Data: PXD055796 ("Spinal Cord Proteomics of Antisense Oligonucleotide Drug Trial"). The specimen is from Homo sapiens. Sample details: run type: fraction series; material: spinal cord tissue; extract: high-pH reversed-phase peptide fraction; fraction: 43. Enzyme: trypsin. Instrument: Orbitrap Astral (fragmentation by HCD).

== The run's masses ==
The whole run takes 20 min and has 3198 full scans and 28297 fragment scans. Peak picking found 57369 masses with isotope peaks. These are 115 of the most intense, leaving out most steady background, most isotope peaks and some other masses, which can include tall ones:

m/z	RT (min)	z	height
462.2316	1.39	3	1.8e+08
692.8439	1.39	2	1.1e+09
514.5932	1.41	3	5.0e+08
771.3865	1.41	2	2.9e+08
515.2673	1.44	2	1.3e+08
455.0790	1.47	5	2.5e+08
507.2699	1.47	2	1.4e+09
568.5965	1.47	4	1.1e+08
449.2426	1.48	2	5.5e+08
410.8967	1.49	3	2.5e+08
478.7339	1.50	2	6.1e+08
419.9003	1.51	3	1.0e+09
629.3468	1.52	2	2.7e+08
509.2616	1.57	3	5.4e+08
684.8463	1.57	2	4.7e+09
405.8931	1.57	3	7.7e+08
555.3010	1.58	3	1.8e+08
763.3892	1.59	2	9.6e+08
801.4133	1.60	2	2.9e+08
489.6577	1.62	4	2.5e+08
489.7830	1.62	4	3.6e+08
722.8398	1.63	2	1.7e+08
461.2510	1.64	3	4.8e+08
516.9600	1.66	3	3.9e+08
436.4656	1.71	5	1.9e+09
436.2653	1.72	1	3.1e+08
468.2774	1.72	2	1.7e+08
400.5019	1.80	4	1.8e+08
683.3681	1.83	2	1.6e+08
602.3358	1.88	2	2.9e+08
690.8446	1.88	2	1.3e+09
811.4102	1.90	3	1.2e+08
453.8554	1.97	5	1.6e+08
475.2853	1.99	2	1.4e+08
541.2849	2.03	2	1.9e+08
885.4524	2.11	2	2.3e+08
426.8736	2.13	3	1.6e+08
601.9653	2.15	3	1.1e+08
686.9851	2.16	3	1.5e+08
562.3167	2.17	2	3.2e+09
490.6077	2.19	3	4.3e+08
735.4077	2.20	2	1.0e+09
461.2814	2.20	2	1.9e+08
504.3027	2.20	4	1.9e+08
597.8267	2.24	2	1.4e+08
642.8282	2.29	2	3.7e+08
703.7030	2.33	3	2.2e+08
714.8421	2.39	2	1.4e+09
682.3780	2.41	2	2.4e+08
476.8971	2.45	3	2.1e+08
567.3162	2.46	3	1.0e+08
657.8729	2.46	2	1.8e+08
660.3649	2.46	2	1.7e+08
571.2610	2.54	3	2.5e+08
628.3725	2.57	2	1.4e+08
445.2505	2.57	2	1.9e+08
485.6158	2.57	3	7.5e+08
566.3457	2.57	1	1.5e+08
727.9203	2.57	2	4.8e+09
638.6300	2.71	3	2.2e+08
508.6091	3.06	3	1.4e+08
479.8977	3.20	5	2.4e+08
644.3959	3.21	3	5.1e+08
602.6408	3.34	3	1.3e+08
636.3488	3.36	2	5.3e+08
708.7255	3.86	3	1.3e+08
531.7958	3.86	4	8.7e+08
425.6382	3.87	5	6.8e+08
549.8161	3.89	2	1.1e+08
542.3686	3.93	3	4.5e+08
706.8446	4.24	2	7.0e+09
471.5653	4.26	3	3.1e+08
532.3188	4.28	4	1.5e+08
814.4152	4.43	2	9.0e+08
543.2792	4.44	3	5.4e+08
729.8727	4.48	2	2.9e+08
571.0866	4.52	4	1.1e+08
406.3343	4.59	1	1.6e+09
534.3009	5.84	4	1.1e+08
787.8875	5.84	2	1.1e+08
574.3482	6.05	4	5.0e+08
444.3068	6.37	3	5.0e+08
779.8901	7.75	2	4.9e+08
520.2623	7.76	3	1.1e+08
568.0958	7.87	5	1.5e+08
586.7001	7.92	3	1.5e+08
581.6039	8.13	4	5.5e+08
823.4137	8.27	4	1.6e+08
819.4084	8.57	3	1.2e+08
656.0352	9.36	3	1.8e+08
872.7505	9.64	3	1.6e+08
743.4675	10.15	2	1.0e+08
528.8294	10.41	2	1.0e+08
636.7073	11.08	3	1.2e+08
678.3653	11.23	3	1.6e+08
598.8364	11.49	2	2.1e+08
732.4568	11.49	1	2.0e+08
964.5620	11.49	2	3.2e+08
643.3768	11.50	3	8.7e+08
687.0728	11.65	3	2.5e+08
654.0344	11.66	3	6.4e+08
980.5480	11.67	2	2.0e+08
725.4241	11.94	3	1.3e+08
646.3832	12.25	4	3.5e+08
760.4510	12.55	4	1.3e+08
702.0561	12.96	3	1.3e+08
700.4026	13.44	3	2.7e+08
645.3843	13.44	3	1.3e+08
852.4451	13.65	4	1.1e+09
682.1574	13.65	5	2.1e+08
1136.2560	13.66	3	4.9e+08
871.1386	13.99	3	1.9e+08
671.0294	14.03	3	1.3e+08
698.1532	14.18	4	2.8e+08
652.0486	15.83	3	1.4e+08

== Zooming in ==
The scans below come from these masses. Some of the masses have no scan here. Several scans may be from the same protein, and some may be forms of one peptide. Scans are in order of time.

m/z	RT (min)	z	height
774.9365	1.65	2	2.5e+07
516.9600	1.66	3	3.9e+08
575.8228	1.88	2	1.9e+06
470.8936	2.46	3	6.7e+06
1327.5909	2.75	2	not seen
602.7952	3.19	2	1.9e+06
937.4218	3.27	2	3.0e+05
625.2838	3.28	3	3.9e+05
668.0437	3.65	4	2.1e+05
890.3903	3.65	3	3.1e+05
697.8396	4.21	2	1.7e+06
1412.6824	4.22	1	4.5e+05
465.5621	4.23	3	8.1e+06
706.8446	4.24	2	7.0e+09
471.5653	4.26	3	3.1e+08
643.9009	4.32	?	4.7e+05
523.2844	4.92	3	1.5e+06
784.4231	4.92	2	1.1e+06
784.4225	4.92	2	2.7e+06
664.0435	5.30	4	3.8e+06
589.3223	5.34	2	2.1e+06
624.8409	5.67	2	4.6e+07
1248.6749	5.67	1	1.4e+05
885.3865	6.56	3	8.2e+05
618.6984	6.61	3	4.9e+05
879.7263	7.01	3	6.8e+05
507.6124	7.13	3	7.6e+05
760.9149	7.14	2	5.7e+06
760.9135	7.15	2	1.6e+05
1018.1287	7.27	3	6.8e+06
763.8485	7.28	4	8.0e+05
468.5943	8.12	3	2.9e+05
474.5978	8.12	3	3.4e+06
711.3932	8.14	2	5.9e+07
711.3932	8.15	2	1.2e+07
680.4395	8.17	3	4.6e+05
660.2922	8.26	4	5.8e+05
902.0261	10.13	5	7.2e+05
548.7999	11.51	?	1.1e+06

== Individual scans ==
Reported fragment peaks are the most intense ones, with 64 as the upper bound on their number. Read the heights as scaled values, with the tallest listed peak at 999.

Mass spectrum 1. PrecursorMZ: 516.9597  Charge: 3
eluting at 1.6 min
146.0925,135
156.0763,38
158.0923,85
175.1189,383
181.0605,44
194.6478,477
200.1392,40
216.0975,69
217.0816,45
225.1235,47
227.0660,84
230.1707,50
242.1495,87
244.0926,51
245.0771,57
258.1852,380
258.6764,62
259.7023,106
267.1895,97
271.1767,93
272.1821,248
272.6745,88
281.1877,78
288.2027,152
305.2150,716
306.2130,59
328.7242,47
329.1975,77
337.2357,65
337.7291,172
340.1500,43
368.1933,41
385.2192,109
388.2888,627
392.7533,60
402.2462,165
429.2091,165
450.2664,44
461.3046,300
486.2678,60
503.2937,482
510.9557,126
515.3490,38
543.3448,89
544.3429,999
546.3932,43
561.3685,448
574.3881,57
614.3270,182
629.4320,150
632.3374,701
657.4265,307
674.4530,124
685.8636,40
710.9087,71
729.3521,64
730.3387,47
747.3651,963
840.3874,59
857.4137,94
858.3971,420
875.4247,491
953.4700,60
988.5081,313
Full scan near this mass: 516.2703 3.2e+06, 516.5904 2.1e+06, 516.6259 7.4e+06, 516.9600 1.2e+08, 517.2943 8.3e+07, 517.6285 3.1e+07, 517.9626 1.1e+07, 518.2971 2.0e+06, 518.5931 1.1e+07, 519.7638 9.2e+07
Top hit: QK(tmtpro)LQDETNLR (0.99)
Annotated peaks:
y1 175.1189
y2 288.2027
y3 402.2462
y4 503.2937
y5 632.3374
y6 747.3651
y7 875.4247
y8 988.5081
y9^2 710.9087
b2 561.3685
b2^2 281.1877
b3 674.4530
b3^2 337.7291
y1-NH3 158.0923
y2-NH3 271.1767
y3-NH3 385.2192
y4-NH3 486.2678
y5-H2O 614.3270
y6-H2O 729.3521
y6-NH3 730.3387
y7-H2O 857.4137
y7-NH3 858.3971
y7-H2O^2 429.2091
b2-NH3 544.3429
b2-H2O^2 272.1821
b2-NH3^2 272.6745
b3-NH3 657.4265
b3-H2O^2 328.7242
b4-H2O^2 392.7533
b5-H2O^2 450.2664
parent-H2O^3 510.9557
int. TN 216.0975
int. DE-CO 217.0816
int. DE-H2O 227.0660
int. LQ 242.1495
int. QD 244.0926
int. DE 245.0771
int. K(tmtpro)L 546.3932
cleaved tag 305.2150

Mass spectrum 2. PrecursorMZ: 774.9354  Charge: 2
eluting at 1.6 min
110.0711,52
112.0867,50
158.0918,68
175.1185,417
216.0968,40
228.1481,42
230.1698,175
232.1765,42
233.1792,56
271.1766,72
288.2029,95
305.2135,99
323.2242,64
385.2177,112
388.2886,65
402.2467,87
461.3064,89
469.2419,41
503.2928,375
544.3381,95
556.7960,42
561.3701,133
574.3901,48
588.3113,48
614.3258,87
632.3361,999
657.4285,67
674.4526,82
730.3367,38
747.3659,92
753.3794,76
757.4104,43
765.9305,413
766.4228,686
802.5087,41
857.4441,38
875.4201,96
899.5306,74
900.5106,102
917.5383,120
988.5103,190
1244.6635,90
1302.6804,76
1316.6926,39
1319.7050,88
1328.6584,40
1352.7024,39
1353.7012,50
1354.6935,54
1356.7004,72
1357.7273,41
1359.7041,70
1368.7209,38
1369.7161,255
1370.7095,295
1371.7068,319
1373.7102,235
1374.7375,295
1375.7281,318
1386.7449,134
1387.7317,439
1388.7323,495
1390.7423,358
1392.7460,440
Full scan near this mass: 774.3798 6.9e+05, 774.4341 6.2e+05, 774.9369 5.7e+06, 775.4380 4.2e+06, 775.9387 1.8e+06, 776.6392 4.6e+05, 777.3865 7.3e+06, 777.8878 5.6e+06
The same neutral mass as scan 1, in a different charge state and at about the same time. Shared peaks include that scan's y1, y2, y3, y4, y5, y6, y7 and y8.
Top hit: QK(tmtpro)LQDETNLR (0.99)
Annotated peaks:
y1 175.1185
y2 288.2029
y3 402.2467
y4 503.2928
y5 632.3361
y6 747.3659
y7 875.4201
y8 988.5103
b2 561.3701
b3 674.4526
b4 802.5087
b5 917.5383
b9 1374.7375
y1-NH3 158.0918
y2-NH3 271.1766
y3-NH3 385.2177
y5-H2O 614.3258
y6-NH3 730.3367
b2-NH3 544.3381
b3-NH3 657.4285
b5-H2O 899.5306
b5-NH3 900.5106
b9-NH3 1357.7273
parent-H2O^2 765.9305
parent-NH3^2 766.4228
int. TN 216.0968
imm. R-NH3 112.0867
cleaved tag 305.2135

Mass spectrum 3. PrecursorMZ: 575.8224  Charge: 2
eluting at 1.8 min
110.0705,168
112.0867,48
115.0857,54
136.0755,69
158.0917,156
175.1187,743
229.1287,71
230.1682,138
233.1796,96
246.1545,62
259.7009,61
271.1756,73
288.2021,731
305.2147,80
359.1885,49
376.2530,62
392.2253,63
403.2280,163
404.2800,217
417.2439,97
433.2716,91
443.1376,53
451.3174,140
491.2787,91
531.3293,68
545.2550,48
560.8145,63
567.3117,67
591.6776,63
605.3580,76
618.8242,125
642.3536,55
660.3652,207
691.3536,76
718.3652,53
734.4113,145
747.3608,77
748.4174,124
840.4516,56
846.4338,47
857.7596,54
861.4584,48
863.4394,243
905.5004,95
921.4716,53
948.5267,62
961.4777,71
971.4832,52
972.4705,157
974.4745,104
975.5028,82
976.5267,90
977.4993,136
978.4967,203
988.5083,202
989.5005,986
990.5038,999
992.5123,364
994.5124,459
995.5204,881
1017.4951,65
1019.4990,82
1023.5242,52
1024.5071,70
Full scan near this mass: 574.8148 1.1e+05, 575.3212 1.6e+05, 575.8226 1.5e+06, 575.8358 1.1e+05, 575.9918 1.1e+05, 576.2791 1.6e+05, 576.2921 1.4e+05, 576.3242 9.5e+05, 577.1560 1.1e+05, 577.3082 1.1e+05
Top hit: (tmtpro)-ADEATLAR (0.98)
Annotated peaks:
y1 175.1187
y2 246.1545
y5 531.3293
y6 660.3652
b1 376.2530
b2 491.2787
b4 691.3536
b6 905.5004
b7 976.5267
y1-NH3 158.0917
y2-NH3 229.1287
y6-H2O 642.3536
a7 948.5267
parent-NH3^2 567.3117
imm. R-NH3 112.0867
cleaved tag 305.2147

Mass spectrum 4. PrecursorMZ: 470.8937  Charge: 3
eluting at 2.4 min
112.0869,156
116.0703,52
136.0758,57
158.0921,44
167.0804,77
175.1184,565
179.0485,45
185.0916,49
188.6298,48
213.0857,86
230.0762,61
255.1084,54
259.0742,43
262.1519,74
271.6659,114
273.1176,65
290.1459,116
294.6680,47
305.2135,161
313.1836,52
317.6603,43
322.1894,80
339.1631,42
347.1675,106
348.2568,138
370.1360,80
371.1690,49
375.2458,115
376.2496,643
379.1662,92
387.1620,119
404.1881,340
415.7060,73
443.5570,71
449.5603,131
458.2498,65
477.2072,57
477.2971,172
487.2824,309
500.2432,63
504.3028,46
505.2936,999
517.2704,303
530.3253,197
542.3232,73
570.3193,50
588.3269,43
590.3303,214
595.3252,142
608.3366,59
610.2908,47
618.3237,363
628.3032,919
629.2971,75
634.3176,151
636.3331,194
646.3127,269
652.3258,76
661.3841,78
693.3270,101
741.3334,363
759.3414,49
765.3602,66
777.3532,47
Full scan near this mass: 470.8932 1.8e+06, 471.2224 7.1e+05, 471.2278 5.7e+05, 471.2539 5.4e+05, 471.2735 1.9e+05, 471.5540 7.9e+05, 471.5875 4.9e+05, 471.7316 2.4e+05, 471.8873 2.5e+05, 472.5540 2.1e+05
Top hit: (tmtpro)-AE(-h2o)M(ox)MELNDR (0.85)
Annotated peaks:
y1 175.1184
y2 290.1459
y3 404.1881
y4 517.2704
y5 646.3127
y6 777.3532
b1 376.2496
b2 487.2824
b3 634.3176
b4 765.3602
y1-NH3 158.0921
y2-NH3 273.1176
y3-NH3 387.1620
y4-NH3 500.2432
y5-H2O 628.3032
y6-H2O 759.3414
b3-CH4SO 570.3193
a1 348.2568
parent-CH4SO^3 449.5603
int. ND 230.0762
int. E(-h2o)M(ox) 259.0742
imm. R-NH3 112.0869
cleaved tag 305.2135

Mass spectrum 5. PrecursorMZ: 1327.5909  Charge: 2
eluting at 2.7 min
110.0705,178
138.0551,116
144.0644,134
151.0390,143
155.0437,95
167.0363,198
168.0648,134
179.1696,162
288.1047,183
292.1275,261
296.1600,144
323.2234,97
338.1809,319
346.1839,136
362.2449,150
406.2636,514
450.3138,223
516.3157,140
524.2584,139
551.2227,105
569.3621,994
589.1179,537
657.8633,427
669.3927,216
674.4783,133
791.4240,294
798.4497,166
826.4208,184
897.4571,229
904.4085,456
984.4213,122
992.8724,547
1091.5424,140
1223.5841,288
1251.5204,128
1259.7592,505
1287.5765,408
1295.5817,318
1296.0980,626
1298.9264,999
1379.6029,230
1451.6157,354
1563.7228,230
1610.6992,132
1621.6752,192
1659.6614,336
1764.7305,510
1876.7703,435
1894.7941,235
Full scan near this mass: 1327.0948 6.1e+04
Top hit: (tmtpro)-TQYEAM(ox)ASSNMHEAEEWYR selected as M+1 (0.60); (tmtpro)-TQYEAMASSNM(ox)HEAEEWYR selected as M+1 (0.15)
These differ only in where the modification sits.
Annotated peaks (best match):
y2 338.1809
y3 524.2584
b1 406.2636
b4 826.4208
b5 897.4571
b2-H2O 516.3157
a3 669.3927
imm. H 110.0705

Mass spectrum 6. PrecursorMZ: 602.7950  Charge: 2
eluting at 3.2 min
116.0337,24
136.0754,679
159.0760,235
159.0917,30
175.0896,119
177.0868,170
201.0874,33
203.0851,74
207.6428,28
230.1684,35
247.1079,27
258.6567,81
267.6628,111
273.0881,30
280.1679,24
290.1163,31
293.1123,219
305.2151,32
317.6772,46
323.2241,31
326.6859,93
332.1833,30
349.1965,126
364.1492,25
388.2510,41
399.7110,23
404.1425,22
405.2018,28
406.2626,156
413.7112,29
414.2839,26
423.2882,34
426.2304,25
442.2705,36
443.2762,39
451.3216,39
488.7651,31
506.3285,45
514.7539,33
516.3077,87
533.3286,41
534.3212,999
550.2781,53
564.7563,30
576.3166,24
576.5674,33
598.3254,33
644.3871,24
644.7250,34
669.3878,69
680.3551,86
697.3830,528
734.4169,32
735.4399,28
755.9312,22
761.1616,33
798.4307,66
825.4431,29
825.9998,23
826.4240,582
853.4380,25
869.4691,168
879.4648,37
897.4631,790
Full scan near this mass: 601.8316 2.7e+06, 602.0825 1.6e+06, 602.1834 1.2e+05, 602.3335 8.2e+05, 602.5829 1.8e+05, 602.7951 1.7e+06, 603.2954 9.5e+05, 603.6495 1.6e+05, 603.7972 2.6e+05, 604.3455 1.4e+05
Top hit: (tmtpro)-TQYEAMAS (0.99)
Annotated peaks:
y2 177.0868
b1 406.2626
b2 534.3212
b3 697.3830
b4 826.4240
b5 897.4631
y2-H2O 159.0760
y3-H2O 290.1163
b2-H2O 516.3077
b3-NH3 680.3551
a2 506.3285
a3 669.3878
a4 798.4307
a5 869.4691
int. AM-CO 175.0896
int. EA 201.0874
int. AM 203.0851
int. YE 293.1123
int. YEA 364.1492
imm. Y 136.0754
cleaved tag 305.2151

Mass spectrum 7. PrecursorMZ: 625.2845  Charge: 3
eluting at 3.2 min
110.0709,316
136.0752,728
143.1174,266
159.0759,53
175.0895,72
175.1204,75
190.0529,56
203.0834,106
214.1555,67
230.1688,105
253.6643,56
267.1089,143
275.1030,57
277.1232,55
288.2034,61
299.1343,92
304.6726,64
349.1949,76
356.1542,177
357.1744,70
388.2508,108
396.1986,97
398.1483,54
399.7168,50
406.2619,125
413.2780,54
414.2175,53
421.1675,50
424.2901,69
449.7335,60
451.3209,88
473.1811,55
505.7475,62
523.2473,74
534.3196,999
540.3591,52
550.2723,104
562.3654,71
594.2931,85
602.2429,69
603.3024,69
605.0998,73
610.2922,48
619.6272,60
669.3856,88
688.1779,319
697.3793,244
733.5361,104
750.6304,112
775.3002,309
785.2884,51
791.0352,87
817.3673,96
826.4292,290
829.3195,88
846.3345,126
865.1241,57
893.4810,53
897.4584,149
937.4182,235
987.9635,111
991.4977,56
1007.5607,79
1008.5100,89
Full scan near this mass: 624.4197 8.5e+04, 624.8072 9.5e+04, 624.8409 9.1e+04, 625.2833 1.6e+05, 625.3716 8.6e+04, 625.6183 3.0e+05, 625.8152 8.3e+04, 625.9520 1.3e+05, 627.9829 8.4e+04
Compared with scan 6, this peptide measures about 669.26 Da heavier. Recurring here: that scan's b1, b2, b3, b4 and b5. Moved by the same mass: scan 6's y2 to 846.3345 (y8 here).
Top hit: (tmtpro)-TQYEAMASSNMHEA (0.99)
Annotated peaks:
y3 356.1542
y7 775.3002
y8 846.3345
b1 406.2619
b2 534.3196
b3 697.3793
b4 826.4292
b5 897.4584
y8-NH3 829.3195
a3 669.3856
parent^2 937.4182
int. AS 159.0759
int. AM-CO 175.0895
int. AM 203.0834
int. HE 267.1089
int. MHE 398.1483
int. QYE 421.1675
imm. H 110.0709
imm. Y 136.0752

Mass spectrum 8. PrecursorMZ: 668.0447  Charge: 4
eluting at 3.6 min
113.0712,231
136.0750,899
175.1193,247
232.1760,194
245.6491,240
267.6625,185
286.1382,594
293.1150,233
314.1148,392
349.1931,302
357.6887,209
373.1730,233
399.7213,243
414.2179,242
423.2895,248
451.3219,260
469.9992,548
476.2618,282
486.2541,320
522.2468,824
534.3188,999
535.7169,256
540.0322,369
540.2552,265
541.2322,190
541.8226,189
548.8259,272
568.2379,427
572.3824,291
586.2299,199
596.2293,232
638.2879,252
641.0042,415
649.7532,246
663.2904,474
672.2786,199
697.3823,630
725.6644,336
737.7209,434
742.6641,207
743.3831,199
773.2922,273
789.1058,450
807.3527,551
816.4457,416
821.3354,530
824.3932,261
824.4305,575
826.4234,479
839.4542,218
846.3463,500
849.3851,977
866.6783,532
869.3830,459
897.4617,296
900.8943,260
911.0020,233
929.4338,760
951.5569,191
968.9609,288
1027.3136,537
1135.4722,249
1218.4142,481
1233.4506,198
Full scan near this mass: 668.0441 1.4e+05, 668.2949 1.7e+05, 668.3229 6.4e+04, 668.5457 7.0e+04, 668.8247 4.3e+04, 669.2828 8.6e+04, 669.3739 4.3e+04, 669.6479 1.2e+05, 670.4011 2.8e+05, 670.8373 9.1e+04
Against scan 7, this peptide measures about 795.32 Da heavier. Shared peaks include that scan's b2, b3, b4 and b5.
Top hit: (tmtpro)-TQYEAMASSNM(ox)HEAEEW(ox)YR (0.85); (tmtpro)-TQYEAM(ox)ASSNMHEAEEW(ox)YR (0.10)
These differ only in where the modification sits.
Annotated peaks (best match):
y1 175.1193
y3 540.2552
y6 869.3830
y8 1135.4722
y8^2 568.2379
y13^2 821.3354
b2 534.3188
b3 697.3823
b4 826.4234
b5 897.4617
b13^2 900.8943
y3-H2O 522.2468
imm. Y 136.0750

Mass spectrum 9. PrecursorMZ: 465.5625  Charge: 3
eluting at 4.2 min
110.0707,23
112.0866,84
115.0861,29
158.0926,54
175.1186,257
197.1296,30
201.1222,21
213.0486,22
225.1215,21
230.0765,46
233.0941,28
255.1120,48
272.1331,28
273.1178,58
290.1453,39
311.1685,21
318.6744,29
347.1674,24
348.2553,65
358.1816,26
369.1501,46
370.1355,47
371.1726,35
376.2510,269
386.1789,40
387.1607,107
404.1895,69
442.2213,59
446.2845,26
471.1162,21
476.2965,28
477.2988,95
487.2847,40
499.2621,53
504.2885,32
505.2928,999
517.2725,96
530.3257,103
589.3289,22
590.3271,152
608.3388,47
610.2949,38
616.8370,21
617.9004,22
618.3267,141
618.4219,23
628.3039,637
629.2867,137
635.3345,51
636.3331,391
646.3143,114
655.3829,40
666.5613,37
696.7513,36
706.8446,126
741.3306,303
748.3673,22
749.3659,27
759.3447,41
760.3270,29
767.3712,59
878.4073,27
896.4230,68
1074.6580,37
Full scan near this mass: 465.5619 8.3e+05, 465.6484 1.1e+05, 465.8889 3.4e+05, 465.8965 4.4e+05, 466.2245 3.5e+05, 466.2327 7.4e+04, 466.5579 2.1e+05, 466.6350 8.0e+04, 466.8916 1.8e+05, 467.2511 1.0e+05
Relative to scan 4, this peptide measures about 15.99 Da lighter. Recurring here: scan 4's b1, y1, y2, y3 and y4.
Top hit: (tmtpro)-AEMME(-h2o)LNDR (0.85)
Annotated peaks:
y1 175.1186
y2 290.1453
y3 404.1895
y4 517.2725
y5 628.3039
y6 759.3447
b1 376.2510
b2 505.2928
b3 636.3331
b4 767.3712
b5 878.4073
y1-NH3 158.0926
y2-H2O 272.1331
y2-NH3 273.1178
y3-H2O 386.1789
y3-NH3 387.1607
y4-H2O 499.2621
y5-H2O 610.2949
y6-H2O 741.3306
y6-H2O^2 371.1726
b2-H2O 487.2847
b3-H2O 618.3267
b4-H2O 749.3659
a1 348.2553
a2 477.2988
a3 608.3388
int. E(-h2o)L-CO 197.1296
int. E(-h2o)L 225.1215
int. ND 230.0765
imm. R-NH3 112.0866

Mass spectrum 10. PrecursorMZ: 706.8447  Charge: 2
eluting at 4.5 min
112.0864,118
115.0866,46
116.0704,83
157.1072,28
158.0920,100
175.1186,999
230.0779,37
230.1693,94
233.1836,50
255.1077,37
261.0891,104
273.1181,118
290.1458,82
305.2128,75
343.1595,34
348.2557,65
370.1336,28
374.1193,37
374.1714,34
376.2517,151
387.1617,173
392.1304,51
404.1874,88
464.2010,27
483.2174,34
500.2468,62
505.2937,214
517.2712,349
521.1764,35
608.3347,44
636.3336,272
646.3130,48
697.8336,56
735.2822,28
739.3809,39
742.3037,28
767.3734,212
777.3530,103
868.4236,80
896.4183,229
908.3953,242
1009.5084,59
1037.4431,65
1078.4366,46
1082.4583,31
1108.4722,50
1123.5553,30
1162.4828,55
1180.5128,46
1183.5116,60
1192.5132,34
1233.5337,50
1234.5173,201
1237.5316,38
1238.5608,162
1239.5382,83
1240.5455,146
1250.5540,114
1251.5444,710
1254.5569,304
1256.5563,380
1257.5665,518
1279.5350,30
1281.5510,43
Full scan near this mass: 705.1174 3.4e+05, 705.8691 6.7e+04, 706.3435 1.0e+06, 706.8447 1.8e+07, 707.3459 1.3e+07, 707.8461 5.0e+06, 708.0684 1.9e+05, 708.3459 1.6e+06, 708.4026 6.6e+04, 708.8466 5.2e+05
Compared with scan 9, the neutral mass is about 18.01 Da heavier. The peaks in common include scan 9's b1, b2, b3, b4, y1, y2, y3 and y4. Moved by the same mass: that scan's b5 to 896.4183, y5 to 646.3130, y6 to 777.3530.
Top hit: (tmtpro)-AEMMELNDR (0.99)
Annotated peaks:
y1 175.1186
y2 290.1458
y3 404.1874
y4 517.2712
y5 646.3130
y6 777.3530
y7 908.3953
y8 1037.4431
b1 376.2517
b2 505.2937
b3 636.3336
b4 767.3734
b5 896.4183
b6 1009.5084
b7 1123.5553
b8 1238.5608
y1-H2O 157.1072
y1-NH3 158.0920
y2-NH3 273.1181
y3-NH3 387.1617
y4-NH3 500.2468
a1 348.2557
a3 608.3347
a4 739.3809
a5 868.4236
parent-H2O^2 697.8336
int. ND 230.0779
int. EM 261.0891
int. LND 343.1595
int. EMM-H2O 374.1193
int. MEL 374.1714
int. EMM 392.1304
int. EMME 521.1764
imm. R-NH3 112.0864
cleaved tag 305.2128

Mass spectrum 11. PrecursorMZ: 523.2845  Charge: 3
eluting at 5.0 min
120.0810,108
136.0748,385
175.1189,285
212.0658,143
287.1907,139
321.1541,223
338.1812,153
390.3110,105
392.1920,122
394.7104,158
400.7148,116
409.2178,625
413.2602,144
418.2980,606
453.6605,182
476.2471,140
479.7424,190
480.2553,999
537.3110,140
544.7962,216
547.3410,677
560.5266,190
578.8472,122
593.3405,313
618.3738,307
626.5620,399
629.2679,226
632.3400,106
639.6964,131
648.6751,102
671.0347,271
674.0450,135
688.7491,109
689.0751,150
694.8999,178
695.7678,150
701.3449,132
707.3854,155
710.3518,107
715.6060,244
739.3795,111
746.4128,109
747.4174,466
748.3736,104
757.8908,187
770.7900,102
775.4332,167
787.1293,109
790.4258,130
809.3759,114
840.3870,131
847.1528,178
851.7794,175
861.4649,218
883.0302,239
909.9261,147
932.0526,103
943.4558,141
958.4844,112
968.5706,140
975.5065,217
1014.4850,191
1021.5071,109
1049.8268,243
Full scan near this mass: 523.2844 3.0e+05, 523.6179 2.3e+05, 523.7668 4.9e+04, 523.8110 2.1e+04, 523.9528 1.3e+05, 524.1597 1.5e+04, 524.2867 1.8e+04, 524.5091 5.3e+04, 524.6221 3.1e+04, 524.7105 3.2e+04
Top hit: (tmtpro)-LEAENNLAAYR (0.99)
Annotated peaks:
y1 175.1189
y2 338.1812
y3 409.2178
y4 480.2553
y5 593.3405
y6 707.3854
y9 1021.5071
b1 418.2980
b2 547.3410
b3 618.3738
b4 747.4174
b5 861.4649
b6 975.5065
y2-NH3 321.1541
y3-NH3 392.1920
b6-NH3 958.4844
imm. Y 136.0748

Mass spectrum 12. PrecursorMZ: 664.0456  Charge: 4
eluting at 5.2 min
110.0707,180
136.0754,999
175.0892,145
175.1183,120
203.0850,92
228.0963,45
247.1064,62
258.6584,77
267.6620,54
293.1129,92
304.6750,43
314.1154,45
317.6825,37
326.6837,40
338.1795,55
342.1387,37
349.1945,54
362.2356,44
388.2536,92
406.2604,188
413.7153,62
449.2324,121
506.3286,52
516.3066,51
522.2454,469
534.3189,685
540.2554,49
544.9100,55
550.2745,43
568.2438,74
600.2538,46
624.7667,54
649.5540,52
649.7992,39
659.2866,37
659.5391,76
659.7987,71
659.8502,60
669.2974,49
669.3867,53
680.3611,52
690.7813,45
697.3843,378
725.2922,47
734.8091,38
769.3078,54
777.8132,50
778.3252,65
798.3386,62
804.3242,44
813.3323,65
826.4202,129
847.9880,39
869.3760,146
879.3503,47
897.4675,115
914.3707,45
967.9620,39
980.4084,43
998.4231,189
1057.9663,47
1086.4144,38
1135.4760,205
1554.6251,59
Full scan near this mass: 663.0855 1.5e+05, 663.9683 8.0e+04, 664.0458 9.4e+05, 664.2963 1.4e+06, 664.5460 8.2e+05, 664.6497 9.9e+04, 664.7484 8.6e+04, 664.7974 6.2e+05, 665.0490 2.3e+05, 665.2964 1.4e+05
Relative to scan 8, this peptide measures about 16.00 Da lighter. Shared peaks include scan 8's b3, b4, b5, y1, y3, y6, y8 and y8^2. Shifted by that mass, divided by the ion's charge: that scan's y13^2 to 813.3323.
Top hit: (tmtpro)-TQYEAMASSNMHEAEEW(ox)YR (0.99)
Annotated peaks:
y1 175.1183
y2 338.1795
y3 540.2554
y4 669.2974
y5 798.3386
y6 869.3760
y7 998.4231
y8 1135.4760
y8^2 568.2438
y10^2 690.7813
y12 1554.6251
y12^2 777.8132
y13^2 813.3323
y15^2 914.3707
b1 406.2604
b2 534.3189
b3 697.3843
b4 826.4202
b5 897.4675
y3-H2O 522.2454
y7-H2O 980.4084
y11-H2O^2 725.2922
y12-NH3^2 769.3078
y13-H2O^2 804.3242
b2-H2O 516.3066
b3-NH3 680.3611
a2 506.3286
a3 669.3867
parent-H2O^4 659.5391
int. AM-CO 175.0892
int. AM 203.0850
int. YE 293.1129
imm. H 110.0707
imm. Y 136.0754

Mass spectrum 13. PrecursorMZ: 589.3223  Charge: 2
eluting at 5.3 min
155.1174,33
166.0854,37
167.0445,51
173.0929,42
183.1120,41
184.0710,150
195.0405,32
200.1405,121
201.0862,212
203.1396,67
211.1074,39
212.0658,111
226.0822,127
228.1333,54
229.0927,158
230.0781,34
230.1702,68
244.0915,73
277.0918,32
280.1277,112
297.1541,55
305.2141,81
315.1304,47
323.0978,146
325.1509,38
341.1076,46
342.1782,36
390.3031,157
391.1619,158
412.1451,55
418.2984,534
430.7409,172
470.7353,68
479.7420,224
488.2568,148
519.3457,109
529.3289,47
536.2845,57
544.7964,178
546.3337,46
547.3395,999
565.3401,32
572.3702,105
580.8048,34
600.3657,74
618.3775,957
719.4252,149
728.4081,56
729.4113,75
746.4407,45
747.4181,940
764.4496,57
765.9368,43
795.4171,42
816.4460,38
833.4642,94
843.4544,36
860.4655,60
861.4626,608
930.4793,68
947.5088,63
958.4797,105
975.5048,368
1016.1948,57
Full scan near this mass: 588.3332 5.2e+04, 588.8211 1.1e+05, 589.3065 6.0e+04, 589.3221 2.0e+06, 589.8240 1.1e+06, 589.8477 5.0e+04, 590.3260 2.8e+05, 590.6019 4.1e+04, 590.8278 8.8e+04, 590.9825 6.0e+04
Compared with scan 11, the neutral mass is about 390.20 Da lighter. Recurring here: scan 11's b1, b2, b3, b4, b5 and b6. Moved by the same mass: that scan's y5 to 203.1396 (y2 here).
Top hit: (tmtpro)-LEAENNLA (0.99)
Annotated peaks:
y2 203.1396
b1 418.2984
b2 547.3395
b3 618.3775
b4 747.4181
b5 861.4626
b6 975.5048
b2-H2O 529.3289
b3-H2O 600.3657
b4-H2O 729.4113
b5-H2O 843.4544
b6-NH3 958.4797
a1 390.3031
a2 519.3457
a4 719.4252
a5 833.4642
a6 947.5088
parent-NH3^2 580.8048
int. EA-CO 173.0929
int. NL-CO 200.1405
int. EA 201.0862
int. EN-H2O 226.0822
int. NL 228.1333
int. NN 229.0927
int. EN 244.0915
int. AEN 315.1304
int. NNL 342.1782
cleaved tag 305.2141

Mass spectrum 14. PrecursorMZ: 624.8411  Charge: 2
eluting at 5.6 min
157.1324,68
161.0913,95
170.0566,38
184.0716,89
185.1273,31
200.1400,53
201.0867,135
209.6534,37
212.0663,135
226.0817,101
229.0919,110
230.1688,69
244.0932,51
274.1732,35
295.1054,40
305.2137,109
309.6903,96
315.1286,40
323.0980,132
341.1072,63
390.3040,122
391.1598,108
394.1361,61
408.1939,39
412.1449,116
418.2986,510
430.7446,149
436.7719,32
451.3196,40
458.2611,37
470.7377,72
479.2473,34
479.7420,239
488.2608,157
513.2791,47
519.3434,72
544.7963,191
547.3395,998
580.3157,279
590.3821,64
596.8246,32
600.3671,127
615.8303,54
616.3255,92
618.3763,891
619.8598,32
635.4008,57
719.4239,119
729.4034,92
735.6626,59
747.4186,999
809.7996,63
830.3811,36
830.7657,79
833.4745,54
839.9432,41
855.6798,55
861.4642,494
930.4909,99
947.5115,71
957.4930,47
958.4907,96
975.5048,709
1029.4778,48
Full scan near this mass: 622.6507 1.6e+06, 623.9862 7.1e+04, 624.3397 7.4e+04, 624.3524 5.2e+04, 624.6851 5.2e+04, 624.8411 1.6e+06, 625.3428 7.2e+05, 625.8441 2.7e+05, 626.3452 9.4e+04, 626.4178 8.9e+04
Against scan 13, this peptide measures about 71.04 Da heavier. The peaks in common include that scan's b1, b2, b3, b4, b5 and b6. Shifted by that mass: that scan's y2 to 274.1732 (y3 here).
Top hit: (tmtpro)-LEAENNLAA (0.99)
Annotated peaks:
y2 161.0913
y3 274.1732
b1 418.2986
b2 547.3395
b3 618.3763
b4 747.4186
b5 861.4642
b6 975.5048
b3-H2O 600.3671
b4-H2O 729.4034
b6-H2O 957.4930
a1 390.3040
a2 519.3434
a3 590.3821
a4 719.4239
a6 947.5115
parent-H2O^2 615.8303
parent-NH3^2 616.3255
int. LA-CO 157.1324
int. LA 185.1273
int. EA 201.0867
int. EN-H2O 226.0817
int. NN 229.0919
int. EN 244.0932
int. AEN 315.1286
cleaved tag 305.2137

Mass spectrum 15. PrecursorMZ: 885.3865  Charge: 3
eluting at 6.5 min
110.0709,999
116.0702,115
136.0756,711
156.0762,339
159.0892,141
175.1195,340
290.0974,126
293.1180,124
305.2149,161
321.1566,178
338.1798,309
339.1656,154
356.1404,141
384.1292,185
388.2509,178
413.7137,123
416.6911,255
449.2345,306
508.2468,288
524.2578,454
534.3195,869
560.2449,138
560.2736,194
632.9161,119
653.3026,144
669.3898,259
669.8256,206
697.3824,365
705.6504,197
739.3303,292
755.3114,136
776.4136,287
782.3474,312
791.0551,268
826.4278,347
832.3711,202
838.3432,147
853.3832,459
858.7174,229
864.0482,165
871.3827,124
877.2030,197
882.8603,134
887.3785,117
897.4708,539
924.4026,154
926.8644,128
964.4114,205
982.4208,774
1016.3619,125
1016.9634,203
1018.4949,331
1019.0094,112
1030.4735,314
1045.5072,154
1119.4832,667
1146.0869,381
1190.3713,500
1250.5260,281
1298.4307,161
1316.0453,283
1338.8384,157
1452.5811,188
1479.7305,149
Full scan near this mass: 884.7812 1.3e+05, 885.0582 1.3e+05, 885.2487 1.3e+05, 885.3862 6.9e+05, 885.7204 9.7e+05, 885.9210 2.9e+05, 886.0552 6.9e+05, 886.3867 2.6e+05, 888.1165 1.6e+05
Relative to scan 12, the neutral mass is about 0.98 Da heavier. The peaks in common include that scan's b2, b3, b4, b5, y1 and y2.
Top hit: (tmtpro)-TQYEAM(ox)ASSN(deam)MHEAEEWYR (0.95)
Annotated peaks:
y1 175.1195
y2 338.1798
y3 524.2578
y4 653.3026
y5 782.3474
y6 853.3832
y7 982.4208
y8 1119.4832
y8^2 560.2449
y9 1250.5260
y11 1452.5811
b2 534.3195
b3 697.3824
b4 826.4278
b5 897.4708
y2-NH3 321.1566
y7-H2O 964.4114
a3 669.3898
parent-CH4SO^3 864.0482
int. SSN(deam) 290.0974
imm. H 110.0709
imm. Y 136.0756
imm. W 159.0892
cleaved tag 305.2149

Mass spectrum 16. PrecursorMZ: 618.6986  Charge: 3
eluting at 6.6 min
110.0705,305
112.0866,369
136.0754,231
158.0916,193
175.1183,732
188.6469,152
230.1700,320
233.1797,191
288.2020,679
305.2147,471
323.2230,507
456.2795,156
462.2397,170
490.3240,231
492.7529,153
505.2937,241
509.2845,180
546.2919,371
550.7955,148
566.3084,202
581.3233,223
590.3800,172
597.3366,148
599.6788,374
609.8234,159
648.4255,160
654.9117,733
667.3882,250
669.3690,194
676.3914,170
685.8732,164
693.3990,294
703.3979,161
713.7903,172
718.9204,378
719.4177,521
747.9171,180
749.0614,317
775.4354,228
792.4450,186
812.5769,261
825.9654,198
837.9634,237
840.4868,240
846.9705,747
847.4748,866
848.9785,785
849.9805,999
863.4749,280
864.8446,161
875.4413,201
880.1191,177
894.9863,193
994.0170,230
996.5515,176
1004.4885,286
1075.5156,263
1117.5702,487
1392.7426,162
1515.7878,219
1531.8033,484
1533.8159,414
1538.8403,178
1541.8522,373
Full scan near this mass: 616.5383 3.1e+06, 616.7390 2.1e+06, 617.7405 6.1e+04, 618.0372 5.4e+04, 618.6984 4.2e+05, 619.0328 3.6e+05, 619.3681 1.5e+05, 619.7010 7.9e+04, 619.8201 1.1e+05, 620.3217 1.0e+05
Top hit: (tmtpro)-K(tmtpro)IESLEEEIR (0.99)
Annotated peaks:
y1 175.1183
y2 288.2020
y4 546.2919
y7 875.4413
y8 1004.4885
y9 1117.5702
b3^2 490.3240
b5^2 590.3800
b6^2 654.9117
b7^2 719.4177
b9^2 840.4868
y1-NH3 158.0916
b8-NH3^2 775.4354
imm. R-NH3 112.0866
cleaved tag 305.2147

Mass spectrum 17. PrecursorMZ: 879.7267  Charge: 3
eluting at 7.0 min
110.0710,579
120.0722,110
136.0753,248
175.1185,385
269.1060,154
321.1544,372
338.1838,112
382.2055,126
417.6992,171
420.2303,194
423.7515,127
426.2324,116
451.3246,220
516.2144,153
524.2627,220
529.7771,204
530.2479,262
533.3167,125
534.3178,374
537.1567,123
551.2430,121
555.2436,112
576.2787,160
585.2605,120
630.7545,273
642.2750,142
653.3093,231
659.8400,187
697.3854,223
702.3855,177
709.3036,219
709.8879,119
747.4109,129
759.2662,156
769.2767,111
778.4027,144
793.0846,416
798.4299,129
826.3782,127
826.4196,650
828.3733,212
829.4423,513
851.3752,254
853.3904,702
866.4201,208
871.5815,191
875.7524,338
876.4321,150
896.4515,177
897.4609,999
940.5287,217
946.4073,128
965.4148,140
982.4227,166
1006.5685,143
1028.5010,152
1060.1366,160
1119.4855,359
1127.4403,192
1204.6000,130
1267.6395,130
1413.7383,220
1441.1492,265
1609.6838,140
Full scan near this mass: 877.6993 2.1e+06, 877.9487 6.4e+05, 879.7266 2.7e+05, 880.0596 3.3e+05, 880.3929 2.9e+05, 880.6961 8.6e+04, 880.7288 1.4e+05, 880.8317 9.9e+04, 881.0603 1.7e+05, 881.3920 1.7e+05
Against scan 12, the neutral mass is about 16.00 Da lighter. Shared peaks include scan 12's b2, b3, b4, b5, y1 and y2. Shifted by that mass: that scan's y3 to 524.2627, y4 to 653.3093, y6 to 853.3904, y7 to 982.4227, y8 to 1119.4855.
Top hit: (tmtpro)-TQYEAMASSNMHEAEEWYR (0.99)
Annotated peaks:
y1 175.1185
y2 338.1838
y3 524.2627
y4 653.3093
y6 853.3904
y7 982.4227
y8 1119.4855
y13 1609.6838
b2 534.3178
b3 697.3854
b4 826.4196
b5 897.4609
b6 1028.5010
b12^2 828.3733
y2-NH3 321.1544
y7-NH3 965.4148
y8-H2O^2 551.2430
a4 798.4299
int. MH 269.1060
imm. H 110.0710
imm. Y 136.0753

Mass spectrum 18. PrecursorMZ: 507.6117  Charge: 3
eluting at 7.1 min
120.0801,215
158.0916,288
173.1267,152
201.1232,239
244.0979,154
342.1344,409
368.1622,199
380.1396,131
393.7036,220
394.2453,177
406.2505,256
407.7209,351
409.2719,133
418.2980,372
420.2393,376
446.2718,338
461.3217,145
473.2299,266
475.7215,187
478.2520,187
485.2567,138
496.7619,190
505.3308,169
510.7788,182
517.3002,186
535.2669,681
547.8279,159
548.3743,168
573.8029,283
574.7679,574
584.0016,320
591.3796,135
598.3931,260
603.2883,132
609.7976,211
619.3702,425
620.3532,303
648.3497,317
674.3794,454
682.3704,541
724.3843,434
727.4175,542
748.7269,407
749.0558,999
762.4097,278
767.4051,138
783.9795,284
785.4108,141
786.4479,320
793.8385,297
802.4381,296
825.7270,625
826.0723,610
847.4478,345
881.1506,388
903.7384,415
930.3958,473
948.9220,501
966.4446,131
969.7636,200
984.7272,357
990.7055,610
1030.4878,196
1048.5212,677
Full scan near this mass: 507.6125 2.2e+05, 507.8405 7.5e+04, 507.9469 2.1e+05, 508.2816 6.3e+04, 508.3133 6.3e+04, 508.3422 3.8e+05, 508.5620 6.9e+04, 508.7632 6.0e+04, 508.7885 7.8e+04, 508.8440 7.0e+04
Top hit: (tmtpro)-DN(deam)LAQDLATVR (0.99)
Annotated peaks:
y4 446.2718
y6 674.3794
y7 802.4381
b1 420.2393
b2 535.2669
b3 648.3497
b5 847.4478
y1-NH3 158.0916
y7-NH3 785.4108
a3 620.3532

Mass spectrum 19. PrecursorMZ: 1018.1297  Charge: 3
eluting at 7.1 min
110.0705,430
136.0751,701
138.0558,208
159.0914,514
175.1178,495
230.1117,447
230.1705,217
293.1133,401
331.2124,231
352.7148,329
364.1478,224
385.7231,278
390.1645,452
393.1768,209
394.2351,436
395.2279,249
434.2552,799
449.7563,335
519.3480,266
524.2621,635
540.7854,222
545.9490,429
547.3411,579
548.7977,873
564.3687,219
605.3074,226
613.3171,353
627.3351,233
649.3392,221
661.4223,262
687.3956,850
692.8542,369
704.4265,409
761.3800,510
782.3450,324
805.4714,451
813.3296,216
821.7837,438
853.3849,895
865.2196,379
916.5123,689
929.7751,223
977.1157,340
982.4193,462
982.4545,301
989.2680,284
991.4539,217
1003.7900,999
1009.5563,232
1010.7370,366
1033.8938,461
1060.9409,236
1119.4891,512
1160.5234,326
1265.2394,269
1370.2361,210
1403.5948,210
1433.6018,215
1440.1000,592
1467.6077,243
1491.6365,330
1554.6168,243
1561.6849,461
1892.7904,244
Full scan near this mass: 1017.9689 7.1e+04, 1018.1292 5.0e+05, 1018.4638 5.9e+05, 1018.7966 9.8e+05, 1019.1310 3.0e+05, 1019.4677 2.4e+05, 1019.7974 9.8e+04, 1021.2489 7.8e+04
Relative to scan 15, this peptide measures about 398.23 Da heavier. The peaks in common include that scan's y1, y3, y5, y6, y7 and y8.
Top hit: (tmtpro)-EIR(cit)TQYEAMASSNM(ox)HEAEEWYR (0.90)
Annotated peaks:
y1 175.1178
y3 524.2621
y5 782.3450
y6 853.3849
y7 982.4193
y8 1119.4891
y11 1467.6077
y12 1554.6168
y13^2 813.3296
b1 434.2552
b2 547.3411
b3 704.4265
b3^2 352.7148
b4 805.4714
b6^2 548.7977
b7^2 613.3171
y11-CH4SO 1403.5948
y16-CH4SO 1892.7904
b3-NH3 687.3956
b4-H2O^2 394.2351
b5-NH3 916.5123
a2 519.3480
int. TQ 230.1117
int. YE 293.1133
int. YEA 364.1478
int. TQY 393.1768
imm. H 110.0705
imm. Y 136.0751
imm. W 159.0914

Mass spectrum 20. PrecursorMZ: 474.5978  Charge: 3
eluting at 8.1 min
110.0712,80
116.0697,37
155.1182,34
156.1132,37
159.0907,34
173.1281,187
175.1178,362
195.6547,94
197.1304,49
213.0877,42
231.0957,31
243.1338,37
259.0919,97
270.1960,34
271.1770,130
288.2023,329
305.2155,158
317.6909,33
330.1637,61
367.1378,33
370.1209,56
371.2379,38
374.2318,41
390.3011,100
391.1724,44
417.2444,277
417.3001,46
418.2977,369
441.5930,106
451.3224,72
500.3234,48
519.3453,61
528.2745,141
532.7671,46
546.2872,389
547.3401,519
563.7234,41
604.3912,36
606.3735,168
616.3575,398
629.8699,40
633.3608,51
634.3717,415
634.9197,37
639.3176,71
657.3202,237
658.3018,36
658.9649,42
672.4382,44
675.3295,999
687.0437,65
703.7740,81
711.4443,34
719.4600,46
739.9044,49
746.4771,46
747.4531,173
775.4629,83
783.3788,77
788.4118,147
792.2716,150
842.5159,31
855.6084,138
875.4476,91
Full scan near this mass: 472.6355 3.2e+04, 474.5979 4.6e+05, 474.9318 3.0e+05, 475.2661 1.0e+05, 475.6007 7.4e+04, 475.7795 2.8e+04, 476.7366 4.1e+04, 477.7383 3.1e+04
Relative to scan 16, the neutral mass is about 432.30 Da lighter. Shared peaks include scan 16's y1, y2, y4 and y7.
Top hit: (tmtpro)-IESLEEEIR (0.99)
Annotated peaks:
y1 175.1178
y2 288.2023
y3 417.2444
y4 546.2872
y5 675.3295
y6 788.4118
y7 875.4476
b1 418.2977
b2 547.3401
b3 634.3717
b4 747.4531
y2-NH3 271.1770
y4-H2O 528.2745
y5-H2O 657.3202
y5-NH3 658.3018
b3-H2O 616.3575
a1 390.3011
a2 519.3453
a3 606.3735
a4 719.4600
int. EE-CO 231.0957
int. LE 243.1338
int. EE 259.0919
int. ESL 330.1637
cleaved tag 305.2155

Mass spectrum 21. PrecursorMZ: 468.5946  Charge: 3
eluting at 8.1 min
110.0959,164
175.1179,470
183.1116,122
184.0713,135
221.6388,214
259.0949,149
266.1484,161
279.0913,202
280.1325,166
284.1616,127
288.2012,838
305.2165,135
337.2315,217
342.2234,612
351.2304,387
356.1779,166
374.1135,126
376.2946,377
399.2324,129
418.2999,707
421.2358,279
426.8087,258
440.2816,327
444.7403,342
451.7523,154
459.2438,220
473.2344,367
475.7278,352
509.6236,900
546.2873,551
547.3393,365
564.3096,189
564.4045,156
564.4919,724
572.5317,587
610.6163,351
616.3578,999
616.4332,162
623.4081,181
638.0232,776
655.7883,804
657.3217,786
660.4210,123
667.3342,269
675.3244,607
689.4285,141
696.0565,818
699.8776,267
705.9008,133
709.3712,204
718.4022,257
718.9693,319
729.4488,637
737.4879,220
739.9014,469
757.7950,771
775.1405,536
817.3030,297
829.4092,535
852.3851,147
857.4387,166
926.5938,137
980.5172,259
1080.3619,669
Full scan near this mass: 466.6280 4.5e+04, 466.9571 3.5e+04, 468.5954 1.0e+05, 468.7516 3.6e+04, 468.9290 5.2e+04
Relative to scan 20, the neutral mass is about 18.01 Da lighter. Recurring here: that scan's b1, b2, y1, y2, y4 and y5. Moved by the same mass: that scan's b3 to 616.3578, b4 to 729.4488, y7 to 857.4387.
Top hit: (tmtpro)-IES(-h2o)LEEEIR (0.90)
Annotated peaks:
y1 175.1179
y2 288.2012
y4 546.2873
y5 675.3244
y7 857.4387
b1 418.2999
b2 547.3393
b3 616.3578
b4 729.4488
y3-H2O 399.2324
y5-H2O 657.3217

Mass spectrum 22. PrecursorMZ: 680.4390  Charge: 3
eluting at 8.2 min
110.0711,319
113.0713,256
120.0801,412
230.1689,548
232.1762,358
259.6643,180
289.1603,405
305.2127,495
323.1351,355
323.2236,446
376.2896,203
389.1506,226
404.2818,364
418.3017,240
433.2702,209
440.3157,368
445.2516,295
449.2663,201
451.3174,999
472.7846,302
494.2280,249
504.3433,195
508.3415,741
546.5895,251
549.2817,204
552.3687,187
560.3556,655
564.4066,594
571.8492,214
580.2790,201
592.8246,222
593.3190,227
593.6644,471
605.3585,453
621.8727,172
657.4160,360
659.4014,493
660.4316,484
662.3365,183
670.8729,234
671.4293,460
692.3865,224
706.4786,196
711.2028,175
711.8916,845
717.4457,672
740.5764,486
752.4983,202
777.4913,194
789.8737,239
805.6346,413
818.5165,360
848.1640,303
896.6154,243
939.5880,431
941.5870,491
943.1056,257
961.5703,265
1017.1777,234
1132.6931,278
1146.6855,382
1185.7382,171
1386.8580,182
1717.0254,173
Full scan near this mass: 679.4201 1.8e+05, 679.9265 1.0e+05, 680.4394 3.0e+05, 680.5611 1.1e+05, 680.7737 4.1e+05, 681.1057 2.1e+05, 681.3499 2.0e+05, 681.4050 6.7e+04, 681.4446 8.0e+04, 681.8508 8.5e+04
Top hit: (tmtpro)-VAK(tmtpro)PDLTAALK(tmtpro) (0.99)
Annotated peaks:
y1 451.3174
y2 564.4066
y4 706.4786
y8 1132.6931
y10^2 818.5165
b1 404.2818
b5^2 560.3556
b8-H2O 1386.8580
a1 376.2896
cleaved tag 305.2127

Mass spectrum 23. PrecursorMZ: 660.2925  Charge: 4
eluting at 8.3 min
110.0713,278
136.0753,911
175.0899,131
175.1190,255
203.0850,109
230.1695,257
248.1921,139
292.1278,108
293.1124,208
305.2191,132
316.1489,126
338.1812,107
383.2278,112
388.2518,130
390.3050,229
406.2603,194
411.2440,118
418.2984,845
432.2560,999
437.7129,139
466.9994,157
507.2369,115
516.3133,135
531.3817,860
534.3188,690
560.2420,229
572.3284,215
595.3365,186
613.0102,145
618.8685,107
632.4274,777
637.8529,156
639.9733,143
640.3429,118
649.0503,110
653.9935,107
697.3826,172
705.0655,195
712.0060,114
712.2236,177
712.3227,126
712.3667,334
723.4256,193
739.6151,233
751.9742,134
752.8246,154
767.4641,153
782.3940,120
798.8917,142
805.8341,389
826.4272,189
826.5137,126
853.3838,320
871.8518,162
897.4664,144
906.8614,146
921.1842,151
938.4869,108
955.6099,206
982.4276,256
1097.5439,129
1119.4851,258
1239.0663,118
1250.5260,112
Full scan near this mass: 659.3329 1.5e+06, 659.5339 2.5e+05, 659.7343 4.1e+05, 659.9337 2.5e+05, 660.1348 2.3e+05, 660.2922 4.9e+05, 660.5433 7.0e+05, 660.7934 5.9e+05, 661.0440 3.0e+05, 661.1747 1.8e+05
Relative to scan 17, this peptide measures about 0.98 Da heavier. The peaks in common include scan 17's b3, b4, b5, y1, y2, y6, y7 and y8.
Top hit: (tmtpro)-TQYEAMASSN(deam)MHEAEEWYR (0.90)
Annotated peaks:
y1 175.1190
y2 338.1812
y6 853.3838
y7 982.4276
y8 1119.4851
y8^2 560.2420
y9 1250.5260
y13^2 805.8341
y15^2 906.8614
b1 406.2603
b2 534.3188
b3 697.3826
b4 826.4272
b5 897.4664
y3-NH3 507.2369
b2-H2O 516.3133
imm. H 110.0713
imm. Y 136.0753

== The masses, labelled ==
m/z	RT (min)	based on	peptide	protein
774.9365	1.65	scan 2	QK(tmtpro)LQDETNLR	GFAP
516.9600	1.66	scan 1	QK(tmtpro)LQDETNLR	GFAP
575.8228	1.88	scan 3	(tmtpro)-ADEATLAR	GFAP
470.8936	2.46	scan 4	(tmtpro)-AE(-h2o)M(ox)MELNDR	GFAP
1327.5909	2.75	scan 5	(tmtpro)-TQYEAM(ox)ASSNMHEAEEWYR selected as M+1 (uncertain)	GFAP, if the peptide is right
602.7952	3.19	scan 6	(tmtpro)-TQYEAMAS	GFAP
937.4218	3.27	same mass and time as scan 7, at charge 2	(tmtpro)-TQYEAMASSNMHEA	GFAP
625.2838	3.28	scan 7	(tmtpro)-TQYEAMASSNMHEA	GFAP
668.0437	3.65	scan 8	(tmtpro)-TQYEAMASSNM(ox)HEAEEW(ox)YR (site uncertain)	GFAP
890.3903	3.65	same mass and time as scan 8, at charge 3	(tmtpro)-TQYEAMASSNM(ox)HEAEEW(ox)YR (site uncertain)	GFAP
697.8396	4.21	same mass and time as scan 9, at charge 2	(tmtpro)-AEMME(-h2o)LNDR	GFAP
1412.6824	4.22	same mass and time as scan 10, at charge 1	(tmtpro)-AEMMELNDR	GFAP
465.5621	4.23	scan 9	(tmtpro)-AEMME(-h2o)LNDR	GFAP
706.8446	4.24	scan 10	(tmtpro)-AEMMELNDR	GFAP
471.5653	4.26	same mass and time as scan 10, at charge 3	(tmtpro)-AEMMELNDR	GFAP
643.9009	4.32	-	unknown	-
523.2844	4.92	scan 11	(tmtpro)-LEAENNLAAYR	GFAP
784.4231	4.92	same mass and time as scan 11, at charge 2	(tmtpro)-LEAENNLAAYR	GFAP
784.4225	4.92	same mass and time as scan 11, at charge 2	(tmtpro)-LEAENNLAAYR	GFAP
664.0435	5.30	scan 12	(tmtpro)-TQYEAMASSNMHEAEEW(ox)YR	GFAP
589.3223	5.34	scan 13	(tmtpro)-LEAENNLA	GFAP
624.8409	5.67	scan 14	(tmtpro)-LEAENNLAA	GFAP
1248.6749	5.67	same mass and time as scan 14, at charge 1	(tmtpro)-LEAENNLAA	GFAP
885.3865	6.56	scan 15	(tmtpro)-TQYEAM(ox)ASSN(deam)MHEAEEWYR	GFAP
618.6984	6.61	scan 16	(tmtpro)-K(tmtpro)IESLEEEIR	GFAP
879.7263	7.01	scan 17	(tmtpro)-TQYEAMASSNMHEAEEWYR	GFAP
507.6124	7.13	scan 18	(tmtpro)-DN(deam)LAQDLATVR	GFAP
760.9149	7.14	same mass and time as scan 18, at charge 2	(tmtpro)-DN(deam)LAQDLATVR	GFAP
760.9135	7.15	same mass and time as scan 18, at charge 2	(tmtpro)-DN(deam)LAQDLATVR	GFAP
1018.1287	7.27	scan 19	(tmtpro)-EIR(cit)TQYEAMASSNM(ox)HEAEEWYR	GFAP
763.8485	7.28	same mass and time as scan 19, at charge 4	(tmtpro)-EIR(cit)TQYEAMASSNM(ox)HEAEEWYR	GFAP
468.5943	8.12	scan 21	(tmtpro)-IES(-h2o)LEEEIR	GFAP
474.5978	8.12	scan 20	(tmtpro)-IESLEEEIR	GFAP
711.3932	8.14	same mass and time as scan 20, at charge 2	(tmtpro)-IESLEEEIR	GFAP
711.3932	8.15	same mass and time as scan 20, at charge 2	(tmtpro)-IESLEEEIR	GFAP
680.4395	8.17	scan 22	(tmtpro)-VAK(tmtpro)PDLTAALK(tmtpro)	GFAP
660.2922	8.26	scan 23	(tmtpro)-TQYEAMASSN(deam)MHEAEEWYR	GFAP
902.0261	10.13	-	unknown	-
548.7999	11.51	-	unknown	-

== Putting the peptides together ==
- Scans 1, 2, 3, 4, 6, 7, 8, 9, 10, 11, 12, 13, 14, 15, 16, 17, 18, 19, 20, 21, 22 and 23: 14 peptides of Glial fibrillary acidic protein (GFAP, P14136). These scans cover residues 71-79, 142-173, 176-183, 189-198 and 226-258 of its 432 residues. Scan 5 may belong here too.